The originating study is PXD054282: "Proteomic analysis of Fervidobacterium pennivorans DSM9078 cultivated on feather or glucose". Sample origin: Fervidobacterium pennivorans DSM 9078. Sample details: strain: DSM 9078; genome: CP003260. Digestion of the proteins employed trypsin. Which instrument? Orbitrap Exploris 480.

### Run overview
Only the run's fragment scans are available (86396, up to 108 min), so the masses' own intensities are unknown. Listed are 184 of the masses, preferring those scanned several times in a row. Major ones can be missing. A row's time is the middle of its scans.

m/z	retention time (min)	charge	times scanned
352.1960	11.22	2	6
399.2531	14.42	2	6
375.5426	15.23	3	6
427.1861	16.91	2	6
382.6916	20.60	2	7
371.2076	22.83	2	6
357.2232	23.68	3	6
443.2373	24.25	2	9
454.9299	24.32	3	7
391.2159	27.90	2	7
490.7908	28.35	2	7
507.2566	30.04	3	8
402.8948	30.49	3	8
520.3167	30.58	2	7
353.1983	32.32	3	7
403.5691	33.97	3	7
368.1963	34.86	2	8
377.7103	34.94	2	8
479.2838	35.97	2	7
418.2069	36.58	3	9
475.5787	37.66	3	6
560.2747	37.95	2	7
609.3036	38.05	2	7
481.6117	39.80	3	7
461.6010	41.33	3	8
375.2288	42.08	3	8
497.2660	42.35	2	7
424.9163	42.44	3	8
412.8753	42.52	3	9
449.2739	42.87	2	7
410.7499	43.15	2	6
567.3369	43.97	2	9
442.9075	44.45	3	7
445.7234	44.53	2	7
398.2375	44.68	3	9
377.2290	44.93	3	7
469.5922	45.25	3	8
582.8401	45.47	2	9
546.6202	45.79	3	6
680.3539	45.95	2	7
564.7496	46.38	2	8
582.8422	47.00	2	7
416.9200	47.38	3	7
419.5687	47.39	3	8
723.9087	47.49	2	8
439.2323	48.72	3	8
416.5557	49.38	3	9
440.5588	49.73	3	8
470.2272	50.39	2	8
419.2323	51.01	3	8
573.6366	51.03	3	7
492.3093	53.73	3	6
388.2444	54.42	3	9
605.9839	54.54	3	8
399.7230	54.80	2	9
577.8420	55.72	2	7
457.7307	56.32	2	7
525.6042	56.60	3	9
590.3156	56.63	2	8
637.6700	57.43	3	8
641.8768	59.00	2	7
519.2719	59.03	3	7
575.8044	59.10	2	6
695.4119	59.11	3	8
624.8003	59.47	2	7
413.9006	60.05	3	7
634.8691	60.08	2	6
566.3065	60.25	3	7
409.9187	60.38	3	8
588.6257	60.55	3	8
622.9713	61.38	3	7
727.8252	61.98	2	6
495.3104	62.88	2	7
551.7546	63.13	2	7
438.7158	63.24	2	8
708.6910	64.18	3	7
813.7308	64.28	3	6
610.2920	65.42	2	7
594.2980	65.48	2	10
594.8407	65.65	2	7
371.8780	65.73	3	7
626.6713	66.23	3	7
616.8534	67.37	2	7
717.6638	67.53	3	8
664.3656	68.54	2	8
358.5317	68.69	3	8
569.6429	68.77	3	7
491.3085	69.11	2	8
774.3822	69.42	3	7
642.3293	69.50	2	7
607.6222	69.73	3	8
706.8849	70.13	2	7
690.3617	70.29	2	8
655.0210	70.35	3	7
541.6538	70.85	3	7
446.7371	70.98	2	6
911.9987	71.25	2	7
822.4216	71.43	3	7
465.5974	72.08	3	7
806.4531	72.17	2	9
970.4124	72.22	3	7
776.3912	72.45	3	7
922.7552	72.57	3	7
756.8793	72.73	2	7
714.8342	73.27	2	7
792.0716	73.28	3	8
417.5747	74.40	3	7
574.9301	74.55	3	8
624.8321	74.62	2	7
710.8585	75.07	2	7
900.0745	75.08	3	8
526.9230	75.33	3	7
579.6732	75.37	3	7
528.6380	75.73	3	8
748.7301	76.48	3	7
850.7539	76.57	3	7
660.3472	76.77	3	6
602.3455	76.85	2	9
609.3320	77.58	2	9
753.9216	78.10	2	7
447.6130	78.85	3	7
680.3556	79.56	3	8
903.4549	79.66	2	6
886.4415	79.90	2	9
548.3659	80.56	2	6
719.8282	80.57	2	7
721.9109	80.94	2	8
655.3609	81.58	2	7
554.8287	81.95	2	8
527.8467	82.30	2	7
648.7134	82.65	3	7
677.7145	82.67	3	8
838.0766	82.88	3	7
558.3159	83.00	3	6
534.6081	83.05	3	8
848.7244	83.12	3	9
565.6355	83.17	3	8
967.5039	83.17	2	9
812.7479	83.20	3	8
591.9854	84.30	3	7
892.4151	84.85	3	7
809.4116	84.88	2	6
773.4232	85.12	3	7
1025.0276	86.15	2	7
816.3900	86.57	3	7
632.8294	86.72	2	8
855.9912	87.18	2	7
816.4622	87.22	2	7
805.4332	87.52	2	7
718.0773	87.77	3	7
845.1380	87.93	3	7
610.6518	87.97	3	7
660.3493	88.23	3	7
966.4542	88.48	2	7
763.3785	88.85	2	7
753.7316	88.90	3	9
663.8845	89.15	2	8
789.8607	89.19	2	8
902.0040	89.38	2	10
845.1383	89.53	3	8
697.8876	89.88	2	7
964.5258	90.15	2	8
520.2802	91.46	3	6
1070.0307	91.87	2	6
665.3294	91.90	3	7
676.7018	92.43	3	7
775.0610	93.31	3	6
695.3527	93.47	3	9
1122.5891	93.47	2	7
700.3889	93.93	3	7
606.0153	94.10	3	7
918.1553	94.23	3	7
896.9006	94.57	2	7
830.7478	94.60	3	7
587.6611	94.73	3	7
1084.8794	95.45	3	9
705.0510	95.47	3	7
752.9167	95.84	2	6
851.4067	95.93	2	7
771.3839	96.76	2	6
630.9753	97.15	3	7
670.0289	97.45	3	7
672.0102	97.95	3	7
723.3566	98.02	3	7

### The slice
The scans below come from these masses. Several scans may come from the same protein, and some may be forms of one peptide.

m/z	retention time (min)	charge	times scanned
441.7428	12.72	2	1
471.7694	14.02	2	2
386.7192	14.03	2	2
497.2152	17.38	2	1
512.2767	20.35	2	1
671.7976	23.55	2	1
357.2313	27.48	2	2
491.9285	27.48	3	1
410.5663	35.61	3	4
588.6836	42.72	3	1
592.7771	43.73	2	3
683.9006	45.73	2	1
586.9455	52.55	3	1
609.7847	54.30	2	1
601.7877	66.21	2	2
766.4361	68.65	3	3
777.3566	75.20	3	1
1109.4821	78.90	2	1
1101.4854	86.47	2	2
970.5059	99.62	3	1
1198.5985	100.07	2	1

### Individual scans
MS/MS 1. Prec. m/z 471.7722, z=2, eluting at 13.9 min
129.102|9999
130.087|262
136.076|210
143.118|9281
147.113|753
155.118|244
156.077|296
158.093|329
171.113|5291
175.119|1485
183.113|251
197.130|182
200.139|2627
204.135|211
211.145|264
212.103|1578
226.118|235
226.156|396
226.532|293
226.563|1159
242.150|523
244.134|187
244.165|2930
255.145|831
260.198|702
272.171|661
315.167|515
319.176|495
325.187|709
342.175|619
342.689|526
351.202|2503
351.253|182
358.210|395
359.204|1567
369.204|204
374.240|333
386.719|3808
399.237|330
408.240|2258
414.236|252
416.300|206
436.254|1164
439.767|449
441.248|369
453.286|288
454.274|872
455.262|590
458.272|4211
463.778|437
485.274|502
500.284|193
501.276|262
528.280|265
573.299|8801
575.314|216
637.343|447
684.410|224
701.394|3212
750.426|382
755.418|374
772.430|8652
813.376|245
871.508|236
Ions assigned: 175.12: y1 | 272.17: y2 | 359.20: y3 | 458.27: y4 | 573.30: y5 | 701.39: y6 | 351.20: y6++ | 772.43: y7 | 386.72: y7++ | 436.25: y8++ | 171.11: b2 | 242.15: b3 | 485.27: b5 | 158.09: y1-NH3 | 255.15: y2-NH3 | 342.18: y3-NH3 | 441.25: y4-NH3 | 342.69: y6-NH3++ | 143.12: a2 | 200.14: internal AK | 315.17: internal AKD | 414.24: internal VAKD
Call: AVAKDVSPR
Estimated probability: 99%
Source protein: Zn-dependent protease-like protein (Ferpe_1908, H9UEL4)

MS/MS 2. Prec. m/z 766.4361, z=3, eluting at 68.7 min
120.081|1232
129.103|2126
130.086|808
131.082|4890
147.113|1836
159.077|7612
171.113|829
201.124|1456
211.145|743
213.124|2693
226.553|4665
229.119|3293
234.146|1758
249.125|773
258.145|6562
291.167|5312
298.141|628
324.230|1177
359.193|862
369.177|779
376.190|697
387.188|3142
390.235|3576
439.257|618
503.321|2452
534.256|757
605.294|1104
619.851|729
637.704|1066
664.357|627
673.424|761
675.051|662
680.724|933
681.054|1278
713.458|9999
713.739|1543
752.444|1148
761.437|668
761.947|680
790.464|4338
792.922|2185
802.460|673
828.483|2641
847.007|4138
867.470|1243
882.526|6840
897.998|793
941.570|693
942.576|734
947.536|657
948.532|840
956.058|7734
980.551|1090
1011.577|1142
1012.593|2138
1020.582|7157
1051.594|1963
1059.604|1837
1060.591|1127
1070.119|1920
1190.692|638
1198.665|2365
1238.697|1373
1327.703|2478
Ions assigned: 147.11: y1 | 234.15: y2 | 291.17: y3 | 390.24: y4 | 503.32: y5 | 713.46: y7 | 828.48: y8 | 941.57: y9 | 1238.70: y12 | 619.85: y12++ | 761.95: y14++ | 790.46: y15++ | 847.01: y16++ | 882.53: y17++ | 956.06: y18++ | 1020.58: y19++ | 680.72: y19+++ | 1070.12: y20++ | 159.08: b2 | 258.15: b3 | 387.19: b4 | 534.26: b5 | 605.29: b6 | 1059.60: b10 | 792.92: b15++ | 898.00: b17++ | 129.10: y1-H2O | 130.09: y1-NH3 | 1011.58: y19-H2O++ | 369.18: b4-H2O | 131.08: a2 | 359.19: a4 | 171.11: internal AV | 201.12: internal VE-CO | 211.15: internal PI | 229.12: internal VE | 298.14: internal PEA | 324.23: internal PIL | 376.19: internal VEF | 439.26: internal IDPI | 120.08: Imm-F | 681.05: y19+++ M+1 | 942.58: y9 M+1
Call: SAVEFAIGRKPEAIDPILVGSK
Estimated probability: 99%
Source protein: Zn-dependent protease-like protein (Ferpe_1908, H9UEL4)

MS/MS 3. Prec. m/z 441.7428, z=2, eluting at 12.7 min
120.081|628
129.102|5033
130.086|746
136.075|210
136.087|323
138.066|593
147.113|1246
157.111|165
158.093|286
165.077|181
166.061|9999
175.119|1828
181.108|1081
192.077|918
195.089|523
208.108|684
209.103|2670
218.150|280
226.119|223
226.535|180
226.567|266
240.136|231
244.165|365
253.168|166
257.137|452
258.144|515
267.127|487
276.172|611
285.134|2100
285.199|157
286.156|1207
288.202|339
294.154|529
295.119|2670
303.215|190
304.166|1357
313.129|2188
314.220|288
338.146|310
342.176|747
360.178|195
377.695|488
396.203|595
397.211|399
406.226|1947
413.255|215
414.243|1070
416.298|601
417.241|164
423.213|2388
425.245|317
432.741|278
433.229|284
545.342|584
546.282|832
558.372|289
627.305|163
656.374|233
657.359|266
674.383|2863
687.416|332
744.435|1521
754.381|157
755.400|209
Ions assigned: 147.11: y1 | 303.22: y2 | 416.30: y3 | 545.34: y4 | 674.38: y5 | 406.23: y6++ | 209.10: b2 | 338.15: b3 | 129.10: y1-H2O | 130.09: y1-NH3 | 656.37: y5-H2O | 657.36: y5-NH3 | 360.18: b6-NH3++ | 181.11: a2 | 432.74: parent-H2O++ | 433.23: parent-NH3++
Call: AHEEIRK
Estimated probability: 99%
Source protein: Zn-dependent protease-like protein (Ferpe_1908, H9UEL4)

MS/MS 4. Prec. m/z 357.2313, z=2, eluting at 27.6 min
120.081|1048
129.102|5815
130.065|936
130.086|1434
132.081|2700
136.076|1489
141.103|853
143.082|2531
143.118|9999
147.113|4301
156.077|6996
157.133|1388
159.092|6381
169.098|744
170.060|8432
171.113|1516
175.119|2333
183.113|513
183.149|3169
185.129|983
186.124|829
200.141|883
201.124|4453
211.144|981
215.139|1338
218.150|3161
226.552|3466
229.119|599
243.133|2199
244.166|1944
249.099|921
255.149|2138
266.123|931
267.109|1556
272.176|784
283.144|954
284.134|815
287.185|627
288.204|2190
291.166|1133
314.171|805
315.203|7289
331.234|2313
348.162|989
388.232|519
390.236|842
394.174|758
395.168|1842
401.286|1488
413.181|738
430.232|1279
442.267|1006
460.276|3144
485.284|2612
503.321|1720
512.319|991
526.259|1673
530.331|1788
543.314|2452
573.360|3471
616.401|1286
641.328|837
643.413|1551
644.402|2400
Compared with scan 2, this peptide measures about 1583.84 Da lighter. The peaks in common include scan 2's y1, y3, y4 and y5.
Ions assigned: 147.11: y1 | 291.17: y3 | 390.24: y4 | 503.32: y5 | 616.40: y6 | 211.14: b2 | 129.10: y1-H2O | 130.09: y1-NH3 | 183.15: a2
Call: PILVGSK
Estimated probability: 80%
Source protein: Zn-dependent protease-like protein (Ferpe_1908, H9UEL4), if the peptide is right

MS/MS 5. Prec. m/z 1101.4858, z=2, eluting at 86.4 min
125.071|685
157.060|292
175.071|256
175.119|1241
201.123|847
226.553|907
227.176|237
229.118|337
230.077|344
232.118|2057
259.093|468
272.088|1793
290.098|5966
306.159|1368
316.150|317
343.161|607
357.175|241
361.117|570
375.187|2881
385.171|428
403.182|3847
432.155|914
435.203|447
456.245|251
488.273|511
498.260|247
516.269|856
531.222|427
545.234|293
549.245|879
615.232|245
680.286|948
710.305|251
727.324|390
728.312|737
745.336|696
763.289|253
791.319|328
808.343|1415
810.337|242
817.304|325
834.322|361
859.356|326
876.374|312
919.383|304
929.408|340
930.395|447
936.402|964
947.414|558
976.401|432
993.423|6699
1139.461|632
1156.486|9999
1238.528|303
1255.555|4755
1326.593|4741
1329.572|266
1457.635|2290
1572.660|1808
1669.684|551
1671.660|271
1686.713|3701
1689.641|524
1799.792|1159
Ions assigned: 175.12: y1 | 306.16: y2 | 435.20: y3 | 549.25: y4 | 680.29: y5 | 808.34: y6 | 936.40: y7 | 993.42: y8 | 1156.49: y9 | 1255.56: y10 | 1326.59: y11 | 1457.64: y12 | 1572.66: y13 | 1686.71: y14 | 1799.79: y15 | 175.07: b2 | 290.10: b3 | 403.18: b4 | 516.27: b5 | 745.34: b7 | 876.37: b8 | 947.41: b9 | 791.32: y6-NH3 | 919.38: y7-NH3 | 976.40: y8-NH3 | 1139.46: y9-NH3 | 1238.53: y10-NH3 | 1669.68: y14-NH3 | 157.06: b2-H2O | 272.09: b3-H2O | 385.17: b4-H2O | 498.26: b5-H2O | 727.32: b7-H2O | 728.31: b7-NH3 | 859.36: b8-NH3 | 929.41: b9-H2O | 930.40: b9-NH3 | 375.19: a4 | 488.27: a5 | 201.12: internal DI-CO | 227.18: internal II | 229.12: internal DI | 230.08: internal ND | 316.15: internal SDI | 343.16: internal IND | 361.12: internal NDM | 432.16: internal NDMA | 456.25: internal DIIN
Call: SSDIINDMAVYGQQMNEMR
Estimated probability: 99%
Source protein: Zn-dependent protease-like protein (Ferpe_1908, H9UEL4)

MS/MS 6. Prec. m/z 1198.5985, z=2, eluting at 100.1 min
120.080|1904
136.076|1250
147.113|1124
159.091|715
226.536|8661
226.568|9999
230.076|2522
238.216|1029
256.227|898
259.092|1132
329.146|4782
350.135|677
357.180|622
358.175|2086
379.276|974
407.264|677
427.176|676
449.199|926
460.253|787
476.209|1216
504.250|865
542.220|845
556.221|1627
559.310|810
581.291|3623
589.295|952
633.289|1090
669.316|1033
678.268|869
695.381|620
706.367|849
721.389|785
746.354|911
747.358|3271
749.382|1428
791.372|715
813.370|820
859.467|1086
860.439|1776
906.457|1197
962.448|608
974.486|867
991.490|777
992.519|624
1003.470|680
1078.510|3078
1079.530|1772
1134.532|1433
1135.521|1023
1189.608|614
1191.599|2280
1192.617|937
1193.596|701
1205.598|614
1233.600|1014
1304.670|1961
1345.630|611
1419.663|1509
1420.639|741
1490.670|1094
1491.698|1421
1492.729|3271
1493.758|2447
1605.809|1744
Ions assigned: 147.11: y1 | 460.25: y4 | 589.30: y5 | 747.36: y7 | 860.44: y8 | 991.49: y9 | 1078.51: y10 | 1191.60: y11 | 1304.67: y12 | 1492.73: y14 | 1605.81: y15 | 230.08: b2 | 329.15: b3 | 476.21: b4 | 678.27: b6 | 791.37: b7 | 1205.60: b11 | 1189.61: parent-H2O++ | 350.14: internal FSD | 449.20: internal DVFS | 120.08: Imm-F
Call: NDVFSDILGMLISMISAENAQK
Estimated probability: 99%
Source protein: Zn-dependent protease-like protein (Ferpe_1908, H9UEL4)

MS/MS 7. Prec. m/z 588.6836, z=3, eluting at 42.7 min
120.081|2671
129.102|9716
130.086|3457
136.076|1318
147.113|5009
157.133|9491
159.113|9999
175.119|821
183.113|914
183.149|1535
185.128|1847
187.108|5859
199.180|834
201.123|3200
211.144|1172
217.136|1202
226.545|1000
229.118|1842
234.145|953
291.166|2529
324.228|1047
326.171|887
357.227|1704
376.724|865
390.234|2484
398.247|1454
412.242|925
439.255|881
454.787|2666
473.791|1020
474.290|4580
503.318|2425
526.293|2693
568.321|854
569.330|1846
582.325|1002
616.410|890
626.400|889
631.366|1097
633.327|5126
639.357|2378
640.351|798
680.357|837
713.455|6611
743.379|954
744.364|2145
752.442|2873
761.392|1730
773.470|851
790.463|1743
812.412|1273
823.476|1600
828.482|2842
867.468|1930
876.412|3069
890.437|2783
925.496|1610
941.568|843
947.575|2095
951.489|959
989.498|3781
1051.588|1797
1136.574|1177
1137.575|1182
Against scan 2, the neutral mass is about 533.26 Da lighter. The peaks in common include that scan's y2, y3, y4, y5, y7, y8, y9 and y15++. Shifted by that mass, divided by the ion's charge: that scan's b15++ to 526.29 (b10++ here), b17++ to 631.37 (b12++ here).
Ions assigned: 147.11: y1 | 234.15: y2 | 291.17: y3 | 390.23: y4 | 503.32: y5 | 713.46: y7 | 357.23: y7++ | 828.48: y8 | 941.57: y9 | 790.46: y15++ | 185.13: b2 | 398.25: b4 | 752.44: b7 | 376.72: b7++ | 823.48: b8 | 412.24: b8++ | 1051.59: b10 | 526.29: b10++ | 631.37: b12++ | 129.10: y1-H2O | 130.09: y1-NH3 | 187.11: y4-NH3++ | 157.13: a2 | 183.15: internal PI-CO | 201.12: internal ID-CO | 211.14: internal PI | 229.12: internal ID | 324.23: internal PIL | 326.17: internal IDP | 439.26: internal IDPI
Call: AIGRKPEAIDPILVGSK
Estimated probability: 99%
Source protein: Zn-dependent protease-like protein (Ferpe_1908, H9UEL4)

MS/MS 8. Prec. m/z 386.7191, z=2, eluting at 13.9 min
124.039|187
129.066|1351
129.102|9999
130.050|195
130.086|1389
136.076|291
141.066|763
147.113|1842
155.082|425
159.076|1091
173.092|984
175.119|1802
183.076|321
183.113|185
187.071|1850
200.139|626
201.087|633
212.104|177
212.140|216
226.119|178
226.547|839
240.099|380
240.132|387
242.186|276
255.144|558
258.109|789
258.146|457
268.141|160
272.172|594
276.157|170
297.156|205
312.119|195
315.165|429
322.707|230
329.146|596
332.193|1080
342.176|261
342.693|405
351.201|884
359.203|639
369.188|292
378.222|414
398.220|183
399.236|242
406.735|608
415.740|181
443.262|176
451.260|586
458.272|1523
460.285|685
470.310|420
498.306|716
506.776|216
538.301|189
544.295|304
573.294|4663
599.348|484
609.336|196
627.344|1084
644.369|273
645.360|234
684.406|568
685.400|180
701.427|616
Compared with scan 1, the neutral mass is about 170.11 Da lighter. Shared peaks include scan 1's y1, y2, y3, y4, y5 and y6++. Moved by the same mass: scan 1's b5 to 315.17 (b3 here).
Ions assigned: 175.12: y1 | 272.17: y2 | 359.20: y3 | 458.27: y4 | 573.29: y5 | 351.20: y6++ | 200.14: b2 | 315.17: b3 | 255.14: y2-NH3 | 342.18: y3-NH3 | 183.11: b2-NH3 | 297.16: b3-H2O
Call: AKDVSPR
Estimated probability: 99%
Source protein: Zn-dependent protease-like protein (Ferpe_1908, H9UEL4)

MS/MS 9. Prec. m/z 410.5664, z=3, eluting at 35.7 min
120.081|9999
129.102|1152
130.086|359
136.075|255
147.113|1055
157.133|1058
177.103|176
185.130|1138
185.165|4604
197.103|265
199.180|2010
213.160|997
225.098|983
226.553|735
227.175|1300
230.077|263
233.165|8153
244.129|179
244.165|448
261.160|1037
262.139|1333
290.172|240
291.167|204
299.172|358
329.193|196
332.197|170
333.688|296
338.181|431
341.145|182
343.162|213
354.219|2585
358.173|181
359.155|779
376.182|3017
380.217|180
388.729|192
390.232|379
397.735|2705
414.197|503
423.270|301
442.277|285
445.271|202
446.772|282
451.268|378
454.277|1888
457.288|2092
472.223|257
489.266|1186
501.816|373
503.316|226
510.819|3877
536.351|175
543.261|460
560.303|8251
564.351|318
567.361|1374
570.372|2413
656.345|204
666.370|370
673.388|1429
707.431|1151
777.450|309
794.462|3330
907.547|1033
Ions assigned: 147.11: y1 | 291.17: y3 | 390.23: y4 | 503.32: y5 | 472.22: b4 | 543.26: b5 | 656.35: b6 | 129.10: y1-H2O | 130.09: y1-NH3
Call: ARDEALALVGSK
Estimated probability: 90%
Source protein: Zn-dependent protease-like protein (Ferpe_1908, H9UEL4)

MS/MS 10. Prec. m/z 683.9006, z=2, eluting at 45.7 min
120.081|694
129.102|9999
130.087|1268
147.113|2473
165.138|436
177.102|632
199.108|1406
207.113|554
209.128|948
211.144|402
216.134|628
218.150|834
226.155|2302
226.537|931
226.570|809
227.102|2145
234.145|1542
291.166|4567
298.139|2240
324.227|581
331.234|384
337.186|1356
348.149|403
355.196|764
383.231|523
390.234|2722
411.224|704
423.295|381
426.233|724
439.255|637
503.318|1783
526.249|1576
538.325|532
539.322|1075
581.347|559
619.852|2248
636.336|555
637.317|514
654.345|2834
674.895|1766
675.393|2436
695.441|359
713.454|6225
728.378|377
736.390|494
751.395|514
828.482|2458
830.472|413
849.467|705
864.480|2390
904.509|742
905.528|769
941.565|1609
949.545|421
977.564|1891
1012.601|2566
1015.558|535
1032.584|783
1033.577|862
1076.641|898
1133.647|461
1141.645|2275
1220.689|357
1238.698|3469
Compared with scan 7, the neutral mass is about 397.24 Da lighter. Shared peaks include that scan's y1, y2, y3, y4, y5, y7, y8 and y9. Shifted by that mass: scan 7's b7 to 355.20 (b3 here), b8 to 426.23 (b4 here), b10 to 654.35 (b6 here).
Ions assigned: 147.11: y1 | 234.15: y2 | 291.17: y3 | 390.23: y4 | 503.32: y5 | 713.45: y7 | 828.48: y8 | 941.57: y9 | 1012.60: y10 | 1141.65: y11 | 1238.70: y12 | 619.85: y12++ | 226.16: b2 | 355.20: b3 | 426.23: b4 | 539.32: b5 | 654.35: b6 | 751.40: b7 | 864.48: b8 | 977.56: b9 | 1076.64: b10 | 1133.65: b11 | 1220.69: b12 | 129.10: y1-H2O | 130.09: y1-NH3 | 216.13: y2-H2O | 695.44: y7-H2O | 209.13: b2-NH3 | 337.19: b3-H2O | 636.34: b6-H2O | 637.32: b6-NH3 | 674.90: parent-H2O++ | 675.39: parent-NH3++ | 199.11: internal PE-CO | 211.14: internal PI | 227.10: internal PE | 298.14: internal PEA | 324.23: internal PIL | 411.22: internal PEAI | 423.30: internal PILV | 439.26: internal IDPI | 526.25: internal PEAID
Call: KPEAIDPILVGSK
Estimated probability: 99%
Source protein: Zn-dependent protease-like protein (Ferpe_1908, H9UEL4)

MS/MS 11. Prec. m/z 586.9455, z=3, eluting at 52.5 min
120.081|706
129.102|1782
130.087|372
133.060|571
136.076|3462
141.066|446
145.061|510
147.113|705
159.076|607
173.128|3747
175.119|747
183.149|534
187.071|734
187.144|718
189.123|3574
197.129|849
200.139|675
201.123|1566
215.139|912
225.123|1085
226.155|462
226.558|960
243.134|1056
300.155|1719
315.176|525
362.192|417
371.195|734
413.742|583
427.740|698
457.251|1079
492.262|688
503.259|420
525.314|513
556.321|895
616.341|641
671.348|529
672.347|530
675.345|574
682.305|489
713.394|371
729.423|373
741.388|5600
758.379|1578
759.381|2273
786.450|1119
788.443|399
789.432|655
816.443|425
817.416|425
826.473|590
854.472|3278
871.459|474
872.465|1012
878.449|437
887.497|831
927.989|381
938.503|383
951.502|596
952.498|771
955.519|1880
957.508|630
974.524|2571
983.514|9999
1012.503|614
Ions assigned: 147.11: y1 | 682.31: y6 | 187.07: b2 | 817.42: b7 | 129.10: y1-H2O | 130.09: y1-NH3 | 671.35: b6-NH3 | 159.08: a2 | 120.08: Imm-F | 136.08: Imm-Y
Call: GEYPKIEPYDGSFEK
Estimated probability: 90%
Source protein: Zn-dependent protease-like protein (Ferpe_1908, H9UEL4)

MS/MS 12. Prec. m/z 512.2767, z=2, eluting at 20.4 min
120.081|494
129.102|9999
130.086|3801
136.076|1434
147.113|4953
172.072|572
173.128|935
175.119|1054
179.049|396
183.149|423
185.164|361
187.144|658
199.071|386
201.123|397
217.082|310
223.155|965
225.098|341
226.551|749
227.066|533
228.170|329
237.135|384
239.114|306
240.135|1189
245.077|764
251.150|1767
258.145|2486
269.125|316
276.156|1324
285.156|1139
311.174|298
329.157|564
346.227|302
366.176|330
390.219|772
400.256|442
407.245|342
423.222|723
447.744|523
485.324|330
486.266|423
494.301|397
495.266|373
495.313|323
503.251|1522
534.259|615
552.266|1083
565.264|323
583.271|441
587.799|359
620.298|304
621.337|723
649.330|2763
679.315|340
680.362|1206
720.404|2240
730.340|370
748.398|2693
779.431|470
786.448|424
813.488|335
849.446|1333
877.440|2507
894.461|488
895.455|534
Ions assigned: 147.11: y1 | 276.16: y2 | 486.27: b4 | 649.33: b5 | 748.40: b6 | 877.44: b7 | 129.10: y1-H2O | 130.09: y1-NH3 | 258.15: y2-H2O | 269.13: b2-NH3 | 621.34: a5 | 720.40: a6 | 849.45: a7 | 136.08: Imm-Y
Call: ERLSYVEK
Estimated probability: 98%
Source protein: Zn-dependent protease-like protein (Ferpe_1908, H9UEL4)
Looks chimeric with: EDVKEFEK [z=2] - 245.08: b2 | 423.22: y3 | 552.27: y4 | 680.36: y5 | 779.43: y6 | 894.46: y7

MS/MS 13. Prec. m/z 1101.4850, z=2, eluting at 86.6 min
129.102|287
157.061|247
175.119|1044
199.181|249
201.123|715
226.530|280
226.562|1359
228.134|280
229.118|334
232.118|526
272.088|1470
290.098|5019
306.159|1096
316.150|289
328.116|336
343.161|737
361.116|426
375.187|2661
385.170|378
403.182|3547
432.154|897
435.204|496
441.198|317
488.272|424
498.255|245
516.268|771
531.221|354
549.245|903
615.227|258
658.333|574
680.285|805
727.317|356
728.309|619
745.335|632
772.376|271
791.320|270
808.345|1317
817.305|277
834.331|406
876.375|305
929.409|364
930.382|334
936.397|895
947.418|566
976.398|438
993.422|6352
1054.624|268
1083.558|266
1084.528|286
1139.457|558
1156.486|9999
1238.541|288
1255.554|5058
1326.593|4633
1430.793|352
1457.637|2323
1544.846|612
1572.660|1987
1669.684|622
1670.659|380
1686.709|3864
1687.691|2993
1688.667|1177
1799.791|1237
The same precursor as scan 5 and at about the same time. Shared peaks include scan 5's y8, y9, y10, y11, y12, y13, y14 and y15.
Ions assigned: 175.12: y1 | 306.16: y2 | 435.20: y3 | 549.25: y4 | 680.29: y5 | 808.35: y6 | 936.40: y7 | 993.42: y8 | 1156.49: y9 | 1255.55: y10 | 1326.59: y11 | 1457.64: y12 | 1572.66: y13 | 1686.71: y14 | 1799.79: y15 | 290.10: b3 | 403.18: b4 | 516.27: b5 | 745.34: b7 | 876.38: b8 | 947.42: b9 | 791.32: y6-NH3 | 976.40: y8-NH3 | 1139.46: y9-NH3 | 1669.68: y14-NH3 | 157.06: b2-H2O | 272.09: b3-H2O | 385.17: b4-H2O | 498.26: b5-H2O | 728.31: b7-NH3 | 929.41: b9-H2O | 930.38: b9-NH3 | 375.19: a4 | 488.27: a5 | 201.12: internal DI-CO | 228.13: internal IN | 229.12: internal DI | 316.15: internal SDI | 343.16: internal IND | 361.12: internal NDM | 432.15: internal NDMA
Call: SSDIINDMAVYGQQMNEMR
Estimated probability: 99%
Source protein: Zn-dependent protease-like protein (Ferpe_1908, H9UEL4)

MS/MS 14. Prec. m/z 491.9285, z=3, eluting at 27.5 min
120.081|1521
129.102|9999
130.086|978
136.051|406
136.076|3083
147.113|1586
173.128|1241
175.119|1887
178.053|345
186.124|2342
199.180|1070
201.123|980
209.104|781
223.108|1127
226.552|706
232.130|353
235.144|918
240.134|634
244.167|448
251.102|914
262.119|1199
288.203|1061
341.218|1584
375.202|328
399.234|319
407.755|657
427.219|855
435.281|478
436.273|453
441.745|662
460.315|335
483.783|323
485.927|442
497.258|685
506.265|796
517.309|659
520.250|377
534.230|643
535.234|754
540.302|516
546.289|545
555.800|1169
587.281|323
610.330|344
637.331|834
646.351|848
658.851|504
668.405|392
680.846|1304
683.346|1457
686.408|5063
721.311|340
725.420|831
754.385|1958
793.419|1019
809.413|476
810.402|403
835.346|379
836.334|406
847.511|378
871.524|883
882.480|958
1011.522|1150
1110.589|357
Ions assigned: 175.12: y1 | 288.20: y2 | 546.29: y4 | 683.35: y5 | 754.39: y6 | 882.48: y7 | 441.75: y7++ | 1011.52: y8 | 506.27: y8++ | 1110.59: y9 | 555.80: y9++ | 637.33: y10++ | 680.85: y11++ | 201.12: b2 | 399.23: y3-H2O | 497.26: y8-H2O++ | 173.13: a2 | 485.93: parent-H2O+++ | 136.08: Imm-Y
Call: LSYVEKAHEEIR
Estimated probability: 99%
Source protein: Zn-dependent protease-like protein (Ferpe_1908, H9UEL4)
Looks chimeric with: LGKPESLIK [z=2] - 147.11: y1 | 460.32: y4 | 686.41: y6 | 725.42: b7 | 871.52: y8

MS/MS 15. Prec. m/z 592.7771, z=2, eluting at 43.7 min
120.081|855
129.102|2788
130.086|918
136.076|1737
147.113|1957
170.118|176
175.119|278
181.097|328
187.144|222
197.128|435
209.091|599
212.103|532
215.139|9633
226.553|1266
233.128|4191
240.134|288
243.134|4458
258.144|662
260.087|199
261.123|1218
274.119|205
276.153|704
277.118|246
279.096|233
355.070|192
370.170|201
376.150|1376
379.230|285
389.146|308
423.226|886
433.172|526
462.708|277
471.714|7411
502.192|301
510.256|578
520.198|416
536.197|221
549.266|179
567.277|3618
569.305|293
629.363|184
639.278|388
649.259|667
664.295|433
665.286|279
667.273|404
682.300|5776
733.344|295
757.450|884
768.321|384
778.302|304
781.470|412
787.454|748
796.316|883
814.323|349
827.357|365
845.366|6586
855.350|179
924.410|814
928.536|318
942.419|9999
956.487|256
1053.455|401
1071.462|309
Against scan 11, the neutral mass is about 574.28 Da lighter. The peaks in common include scan 11's y1 and y6. Moved by the same mass: scan 11's b7 to 243.13 (b2 here).
Ions assigned: 147.11: y1 | 276.15: y2 | 423.23: y3 | 510.26: y4 | 567.28: y5 | 682.30: y6 | 845.37: y7 | 942.42: y8 | 471.71: y8++ | 1071.46: y9 | 243.13: b2 | 129.10: y1-H2O | 130.09: y1-NH3 | 258.14: y2-H2O | 549.27: y5-H2O | 664.30: y6-H2O | 827.36: y7-H2O | 924.41: y8-H2O | 462.71: y8-H2O++ | 1053.46: y9-H2O | 215.14: a2 | 233.13: internal PY-CO | 260.09: internal DGS | 261.12: internal PY | 277.12: internal FE | 279.10: internal YD | 376.15: internal PYD | 433.17: internal PYDG | 667.27: internal PYDGSF | 120.08: Imm-F | 136.08: Imm-Y
Call: IEPYDGSFEK
Estimated probability: 99%
Source protein: Zn-dependent protease-like protein (Ferpe_1908, H9UEL4)

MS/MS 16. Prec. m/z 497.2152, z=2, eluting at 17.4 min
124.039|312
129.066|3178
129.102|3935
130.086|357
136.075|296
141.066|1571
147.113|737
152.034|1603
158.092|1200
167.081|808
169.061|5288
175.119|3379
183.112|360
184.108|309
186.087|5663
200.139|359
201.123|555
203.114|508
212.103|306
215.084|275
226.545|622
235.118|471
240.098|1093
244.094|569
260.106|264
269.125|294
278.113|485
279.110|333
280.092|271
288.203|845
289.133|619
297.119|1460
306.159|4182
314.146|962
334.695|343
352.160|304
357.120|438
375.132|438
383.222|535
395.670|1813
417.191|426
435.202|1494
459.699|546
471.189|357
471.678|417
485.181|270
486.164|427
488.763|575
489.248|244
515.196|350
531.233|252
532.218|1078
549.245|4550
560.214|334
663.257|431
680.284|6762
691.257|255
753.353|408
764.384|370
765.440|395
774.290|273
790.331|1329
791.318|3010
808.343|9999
Relative to scan 13, the neutral mass is about 1208.54 Da lighter. Recurring here: that scan's y1, y2, y3, y4, y5 and y6.
Ions assigned: 175.12: y1 | 306.16: y2 | 435.20: y3 | 549.25: y4 | 680.28: y5 | 808.34: y6 | 186.09: b2 | 314.15: b3 | 289.13: y2-NH3 | 417.19: y3-H2O | 531.23: y4-H2O | 532.22: y4-NH3 | 663.26: y5-NH3 | 790.33: y6-H2O | 791.32: y6-NH3 | 395.67: y6-H2O++ | 459.70: y7-H2O++ | 169.06: b2-NH3 | 297.12: b3-NH3 | 158.09: a2 | 244.09: internal NE | 260.11: internal QM | 357.12: internal MNE-H2O | 375.13: internal MNE
Call: GQQMNEMR
Estimated probability: 99%
Source protein: Zn-dependent protease-like protein (Ferpe_1908, H9UEL4)

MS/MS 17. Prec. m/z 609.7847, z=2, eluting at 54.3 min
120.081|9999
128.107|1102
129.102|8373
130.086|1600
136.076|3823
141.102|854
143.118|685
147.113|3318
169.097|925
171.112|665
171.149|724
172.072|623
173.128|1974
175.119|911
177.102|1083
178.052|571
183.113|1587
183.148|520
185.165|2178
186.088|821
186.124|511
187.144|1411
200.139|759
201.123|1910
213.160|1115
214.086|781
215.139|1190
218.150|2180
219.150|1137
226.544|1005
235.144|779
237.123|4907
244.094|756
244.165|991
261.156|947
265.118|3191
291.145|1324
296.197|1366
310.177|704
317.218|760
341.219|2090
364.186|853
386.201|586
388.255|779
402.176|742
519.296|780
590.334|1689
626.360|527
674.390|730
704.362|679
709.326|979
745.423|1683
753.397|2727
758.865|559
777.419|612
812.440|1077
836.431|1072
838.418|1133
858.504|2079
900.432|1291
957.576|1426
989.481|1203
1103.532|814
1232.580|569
Ions assigned: 147.11: y1 | 218.15: y2 | 317.22: y3 | 388.26: y4 | 519.30: y5 | 590.33: y6 | 753.40: y7 | 900.43: y8 | 172.07: b3 | 129.10: y1-H2O | 130.09: y1-NH3 | 200.14: y2-H2O | 201.12: y2-NH3 | 836.43: y8-CH4SO | 402.18: b5-CH4SO | 120.08: Imm-F | 136.08: Imm-Y
Call: GGGFM[Oxidation]YAMAVAK
Estimated probability: 99%
Source protein: Zn-dependent protease-like protein (Ferpe_1908, H9UEL4)

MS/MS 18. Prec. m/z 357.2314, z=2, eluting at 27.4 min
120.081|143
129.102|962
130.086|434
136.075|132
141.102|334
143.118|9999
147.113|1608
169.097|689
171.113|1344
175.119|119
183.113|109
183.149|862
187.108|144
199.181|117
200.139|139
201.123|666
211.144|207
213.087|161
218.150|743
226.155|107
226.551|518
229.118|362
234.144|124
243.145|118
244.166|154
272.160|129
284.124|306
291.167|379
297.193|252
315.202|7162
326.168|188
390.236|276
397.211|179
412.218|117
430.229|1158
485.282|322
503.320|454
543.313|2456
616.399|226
Compared with scan 10, the neutral mass is about 653.34 Da lighter. Recurring here: scan 10's y1, y2, y3, y4 and y5. Shifted by that mass: scan 10's b8 to 211.14 (b2 here).
Ions assigned: 147.11: y1 | 234.14: y2 | 291.17: y3 | 390.24: y4 | 503.32: y5 | 616.40: y6 | 211.14: b2 | 129.10: y1-H2O | 130.09: y1-NH3 | 187.11: y4-NH3++ | 183.15: a2
Call: PILVGSK
Estimated probability: 90%
Source protein: Zn-dependent protease-like protein (Ferpe_1908, H9UEL4)

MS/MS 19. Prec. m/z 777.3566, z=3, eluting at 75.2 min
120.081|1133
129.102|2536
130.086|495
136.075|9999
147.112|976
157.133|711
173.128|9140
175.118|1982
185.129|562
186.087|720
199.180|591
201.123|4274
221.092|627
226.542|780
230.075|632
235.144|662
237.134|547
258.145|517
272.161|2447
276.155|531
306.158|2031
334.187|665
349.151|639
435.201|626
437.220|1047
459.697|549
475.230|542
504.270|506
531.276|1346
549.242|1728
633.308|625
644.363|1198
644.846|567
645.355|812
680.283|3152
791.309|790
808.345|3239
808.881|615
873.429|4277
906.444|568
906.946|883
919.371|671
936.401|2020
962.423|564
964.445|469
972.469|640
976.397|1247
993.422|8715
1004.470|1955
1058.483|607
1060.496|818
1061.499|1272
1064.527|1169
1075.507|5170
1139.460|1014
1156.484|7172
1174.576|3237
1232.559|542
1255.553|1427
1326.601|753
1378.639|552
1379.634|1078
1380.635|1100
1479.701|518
Compared with scan 5, this peptide measures about 128.09 Da heavier. The peaks in common include scan 5's y4, y5, y6, y7, y8, y9, y10 and y11. Moved by the same mass: that scan's b4 to 531.28 (b5 here), b5 to 644.36 (b6 here), b7 to 873.43 (b8 here), b8 to 1004.47 (b9 here), b9 to 1075.51 (b10 here).
Ions assigned: 175.12: y1 | 306.16: y2 | 435.20: y3 | 549.24: y4 | 680.28: y5 | 808.35: y6 | 936.40: y7 | 993.42: y8 | 1156.48: y9 | 1255.55: y10 | 1326.60: y11 | 531.28: b5 | 644.36: b6 | 873.43: b8 | 437.22: b8++ | 1004.47: b9 | 1075.51: b10 | 1174.58: b11 | 791.31: y6-NH3 | 919.37: y7-NH3 | 459.70: y7-H2O++ | 976.40: y8-NH3 | 1139.46: y9-NH3 | 1058.48: b10-NH3 | 186.09: internal GQ | 221.09: internal YG | 230.08: internal ND | 349.15: internal YGQ | 136.08: Imm-Y
Call: KSSDIINDMAVYGQQMNEMR
Estimated probability: 99%
Source protein: Zn-dependent protease-like protein (Ferpe_1908, H9UEL4)

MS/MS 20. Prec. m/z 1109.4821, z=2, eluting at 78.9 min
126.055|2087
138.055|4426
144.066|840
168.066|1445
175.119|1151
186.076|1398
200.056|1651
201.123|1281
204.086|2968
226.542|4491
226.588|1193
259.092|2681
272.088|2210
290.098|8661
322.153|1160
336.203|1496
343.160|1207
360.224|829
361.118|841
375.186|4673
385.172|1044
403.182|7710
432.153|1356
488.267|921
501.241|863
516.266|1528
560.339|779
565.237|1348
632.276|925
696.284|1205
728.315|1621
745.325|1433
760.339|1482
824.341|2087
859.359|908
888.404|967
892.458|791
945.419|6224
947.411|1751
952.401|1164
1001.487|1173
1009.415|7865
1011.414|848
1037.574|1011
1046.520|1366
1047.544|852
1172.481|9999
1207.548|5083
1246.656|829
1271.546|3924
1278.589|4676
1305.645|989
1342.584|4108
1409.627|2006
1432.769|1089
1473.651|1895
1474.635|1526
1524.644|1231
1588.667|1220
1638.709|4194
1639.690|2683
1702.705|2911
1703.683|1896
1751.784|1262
Compared with scan 5, the neutral mass is about 15.99 Da heavier. Recurring here: scan 5's b3, b4, b5, b7, b9 and y1. Moved by the same mass: that scan's y2 to 322.15, y4 to 565.24, y5 to 696.28, y6 to 824.34, y7 to 952.40.
Ions assigned: 175.12: y1 | 322.15: y2 | 565.24: y4 | 696.28: y5 | 824.34: y6 | 952.40: y7 | 1009.42: y8 | 1172.48: y9 | 1271.55: y10 | 1342.58: y11 | 1473.65: y12 | 1588.67: y13 | 1702.71: y14 | 290.10: b3 | 403.18: b4 | 516.27: b5 | 745.33: b7 | 947.41: b9 | 501.24: y4-CH4SO | 760.34: y6-CH4SO | 888.40: y7-CH4SO | 945.42: y8-CH4SO | 1207.55: y10-CH4SO | 1278.59: y11-CH4SO | 1409.63: y12-CH4SO | 1638.71: y14-CH4SO | 1751.78: y15-CH4SO | 272.09: b3-H2O | 385.17: b4-H2O | 728.32: b7-NH3 | 859.36: b8-NH3 | 375.19: a4 | 343.16: internal IND | 361.12: internal NDM | 432.15: internal NDMA
Call: SSDIINDMAVYGQQMNEM[Oxidation]R
Estimated probability: 99%
Source protein: Zn-dependent protease-like protein (Ferpe_1908, H9UEL4)

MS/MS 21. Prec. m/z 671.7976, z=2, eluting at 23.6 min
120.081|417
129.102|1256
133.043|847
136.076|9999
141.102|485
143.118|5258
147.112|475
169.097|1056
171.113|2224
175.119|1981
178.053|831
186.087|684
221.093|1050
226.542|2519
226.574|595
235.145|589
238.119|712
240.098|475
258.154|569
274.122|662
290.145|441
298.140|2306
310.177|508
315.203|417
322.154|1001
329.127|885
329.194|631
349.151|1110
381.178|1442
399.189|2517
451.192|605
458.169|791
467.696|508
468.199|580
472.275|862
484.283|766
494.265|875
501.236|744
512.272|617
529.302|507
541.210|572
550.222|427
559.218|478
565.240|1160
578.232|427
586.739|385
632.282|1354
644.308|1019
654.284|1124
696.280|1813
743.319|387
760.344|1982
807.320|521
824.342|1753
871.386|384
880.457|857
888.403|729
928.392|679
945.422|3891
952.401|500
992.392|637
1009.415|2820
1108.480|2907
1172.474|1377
Relative to scan 20, the neutral mass is about 875.37 Da lighter. Shared peaks include scan 20's y1, y2, y4, y5, y6, y7, y8 and y9.
Ions assigned: 175.12: y1 | 322.15: y2 | 451.19: y3 | 565.24: y4 | 696.28: y5 | 824.34: y6 | 952.40: y7 | 1009.42: y8 | 1172.47: y9 | 586.74: y9++ | 171.11: b2 | 258.15: y2-CH4SO | 632.28: y5-CH4SO | 807.32: y6-NH3 | 888.40: y7-CH4SO | 467.70: y7-H2O++ | 945.42: y8-CH4SO | 992.39: y8-NH3 | 1108.48: y9-CH4SO | 578.23: y9-NH3++ | 501.24: b5-H2O | 760.34: b7-H2O | 143.12: a2 | 186.09: internal GQ | 221.09: internal YG | 349.15: internal YGQ | 136.08: Imm-Y | 468.20: y7-H2O++ M+1
Call: AVYGQQMNEM[Oxidation]R
Estimated probability: 99%
Source protein: Zn-dependent protease-like protein (Ferpe_1908, H9UEL4)

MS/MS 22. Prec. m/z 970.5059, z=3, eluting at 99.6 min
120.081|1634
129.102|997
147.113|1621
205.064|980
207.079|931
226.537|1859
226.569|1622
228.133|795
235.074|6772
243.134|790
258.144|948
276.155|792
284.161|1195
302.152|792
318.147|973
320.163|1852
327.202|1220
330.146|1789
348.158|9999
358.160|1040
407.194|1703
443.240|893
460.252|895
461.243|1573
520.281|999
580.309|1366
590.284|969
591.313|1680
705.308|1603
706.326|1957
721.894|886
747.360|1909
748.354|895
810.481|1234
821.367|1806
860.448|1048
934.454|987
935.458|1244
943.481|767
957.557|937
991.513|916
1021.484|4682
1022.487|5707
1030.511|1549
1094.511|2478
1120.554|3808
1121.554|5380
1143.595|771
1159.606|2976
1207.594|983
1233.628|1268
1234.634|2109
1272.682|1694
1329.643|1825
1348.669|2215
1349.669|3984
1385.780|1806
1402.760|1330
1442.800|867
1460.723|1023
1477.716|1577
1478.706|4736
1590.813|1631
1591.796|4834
Compared with scan 6, the neutral mass is about 513.31 Da heavier. The peaks in common include scan 6's y1, y4, y7 and y8.
Ions assigned: 147.11: y1 | 460.25: y4 | 747.36: y7 | 860.45: y8 | 1094.51: y10 | 1207.59: y11 | 810.48: b7 | 957.56: b8 | 1159.61: b10 | 580.31: b10++ | 1272.68: b11 | 1385.78: b12 | 1442.80: b13 | 721.89: b13++ | 129.10: y1-H2O | 258.14: y2-NH3 | 943.48: y9-CH4SO | 1030.51: y10-CH4SO | 1143.60: y11-CH4SO | 120.08: Imm-F
Call: VILRNDVFSDILGM[Oxidation]LISM[Oxidation]ISAENAQK
Estimated probability: 90%
Source protein: Zn-dependent protease-like protein (Ferpe_1908, H9UEL4)

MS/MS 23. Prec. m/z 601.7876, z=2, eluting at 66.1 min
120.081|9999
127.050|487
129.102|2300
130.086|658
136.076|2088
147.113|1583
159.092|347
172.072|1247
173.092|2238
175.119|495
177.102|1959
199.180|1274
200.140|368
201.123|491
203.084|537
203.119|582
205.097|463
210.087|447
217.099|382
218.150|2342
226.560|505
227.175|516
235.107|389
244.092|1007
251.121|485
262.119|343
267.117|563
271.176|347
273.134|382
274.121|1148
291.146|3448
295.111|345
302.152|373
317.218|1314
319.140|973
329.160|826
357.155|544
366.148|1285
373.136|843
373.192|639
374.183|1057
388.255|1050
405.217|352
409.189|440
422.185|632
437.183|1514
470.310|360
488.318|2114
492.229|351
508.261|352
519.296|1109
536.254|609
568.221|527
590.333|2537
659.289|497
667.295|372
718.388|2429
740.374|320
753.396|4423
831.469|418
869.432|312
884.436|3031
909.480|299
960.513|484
Against scan 17, the neutral mass is about 15.99 Da lighter. The peaks in common include scan 17's b3, y1, y2, y3, y4, y5, y6 and y7. Shifted by that mass: scan 17's y8 to 884.44.
Ions assigned: 147.11: y1 | 218.15: y2 | 317.22: y3 | 388.26: y4 | 519.30: y5 | 590.33: y6 | 753.40: y7 | 884.44: y8 | 172.07: b3 | 319.14: b4 | 129.10: y1-H2O | 130.09: y1-NH3 | 200.14: y2-H2O | 201.12: y2-NH3 | 536.25: y10-NH3++ | 291.15: a4 | 177.10: internal GF-CO | 203.08: internal AM | 205.10: internal GF | 235.11: internal YA | 262.12: internal GGF | 267.12: internal MY-CO | 274.12: internal AMA | 295.11: internal MY | 302.15: internal MAV | 366.15: internal MYA | 373.19: internal AMAV | 437.18: internal YAMA | 120.08: Imm-F | 136.08: Imm-Y
Call: GGGFMYAMAVAK
Estimated probability: 99%
Source protein: Zn-dependent protease-like protein (Ferpe_1908, H9UEL4)

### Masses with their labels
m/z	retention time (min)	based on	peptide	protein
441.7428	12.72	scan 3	AHEEIRK	Zn-dependent protease-like protein (H9UEL4)
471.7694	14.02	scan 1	AVAKDVSPR	Zn-dependent protease-like protein (H9UEL4)
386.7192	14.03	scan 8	AKDVSPR	Zn-dependent protease-like protein (H9UEL4)
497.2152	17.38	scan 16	GQQMNEMR	Zn-dependent protease-like protein (H9UEL4)
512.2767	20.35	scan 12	ERLSYVEK	Zn-dependent protease-like protein (H9UEL4)
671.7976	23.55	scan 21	AVYGQQMNEM[Oxidation]R	Zn-dependent protease-like protein (H9UEL4)
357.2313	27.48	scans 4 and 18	PILVGSK	Zn-dependent protease-like protein (H9UEL4)
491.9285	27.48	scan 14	LSYVEKAHEEIR	Zn-dependent protease-like protein (H9UEL4)
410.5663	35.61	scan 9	ARDEALALVGSK	Zn-dependent protease-like protein (H9UEL4)
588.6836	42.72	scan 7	AIGRKPEAIDPILVGSK	Zn-dependent protease-like protein (H9UEL4)
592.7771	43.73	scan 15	IEPYDGSFEK	Zn-dependent protease-like protein (H9UEL4)
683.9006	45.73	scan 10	KPEAIDPILVGSK	Zn-dependent protease-like protein (H9UEL4)
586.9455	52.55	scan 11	GEYPKIEPYDGSFEK	Zn-dependent protease-like protein (H9UEL4)
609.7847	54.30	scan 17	GGGFM[Oxidation]YAMAVAK	Zn-dependent protease-like protein (H9UEL4)
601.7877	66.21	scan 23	GGGFMYAMAVAK	Zn-dependent protease-like protein (H9UEL4)
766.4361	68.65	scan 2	SAVEFAIGRKPEAIDPILVGSK	Zn-dependent protease-like protein (H9UEL4)
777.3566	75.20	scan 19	KSSDIINDMAVYGQQMNEMR	Zn-dependent protease-like protein (H9UEL4)
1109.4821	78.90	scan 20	SSDIINDMAVYGQQMNEM[Oxidation]R	Zn-dependent protease-like protein (H9UEL4)
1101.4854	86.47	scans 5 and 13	SSDIINDMAVYGQQMNEMR	Zn-dependent protease-like protein (H9UEL4)
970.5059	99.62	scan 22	VILRNDVFSDILGM[Oxidation]LISM[Oxidation]ISAENAQK	Zn-dependent protease-like protein (H9UEL4)
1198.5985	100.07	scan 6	NDVFSDILGMLISMISAENAQK	Zn-dependent protease-like protein (H9UEL4)

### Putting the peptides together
- Scans 1, 2, 3, 5, 6, 7, 8, 9, 10, 11, 12, 13, 14, 15, 16, 17, 18, 19, 20, 21, 22 and 23: 19 peptides of Zn-dependent protease-like protein (Ferpe_1908, H9UEL4). These scans cover residues 99-113, 118-151, 165-215 and 224-249 of its 435 residues. Scan 4 may belong here too.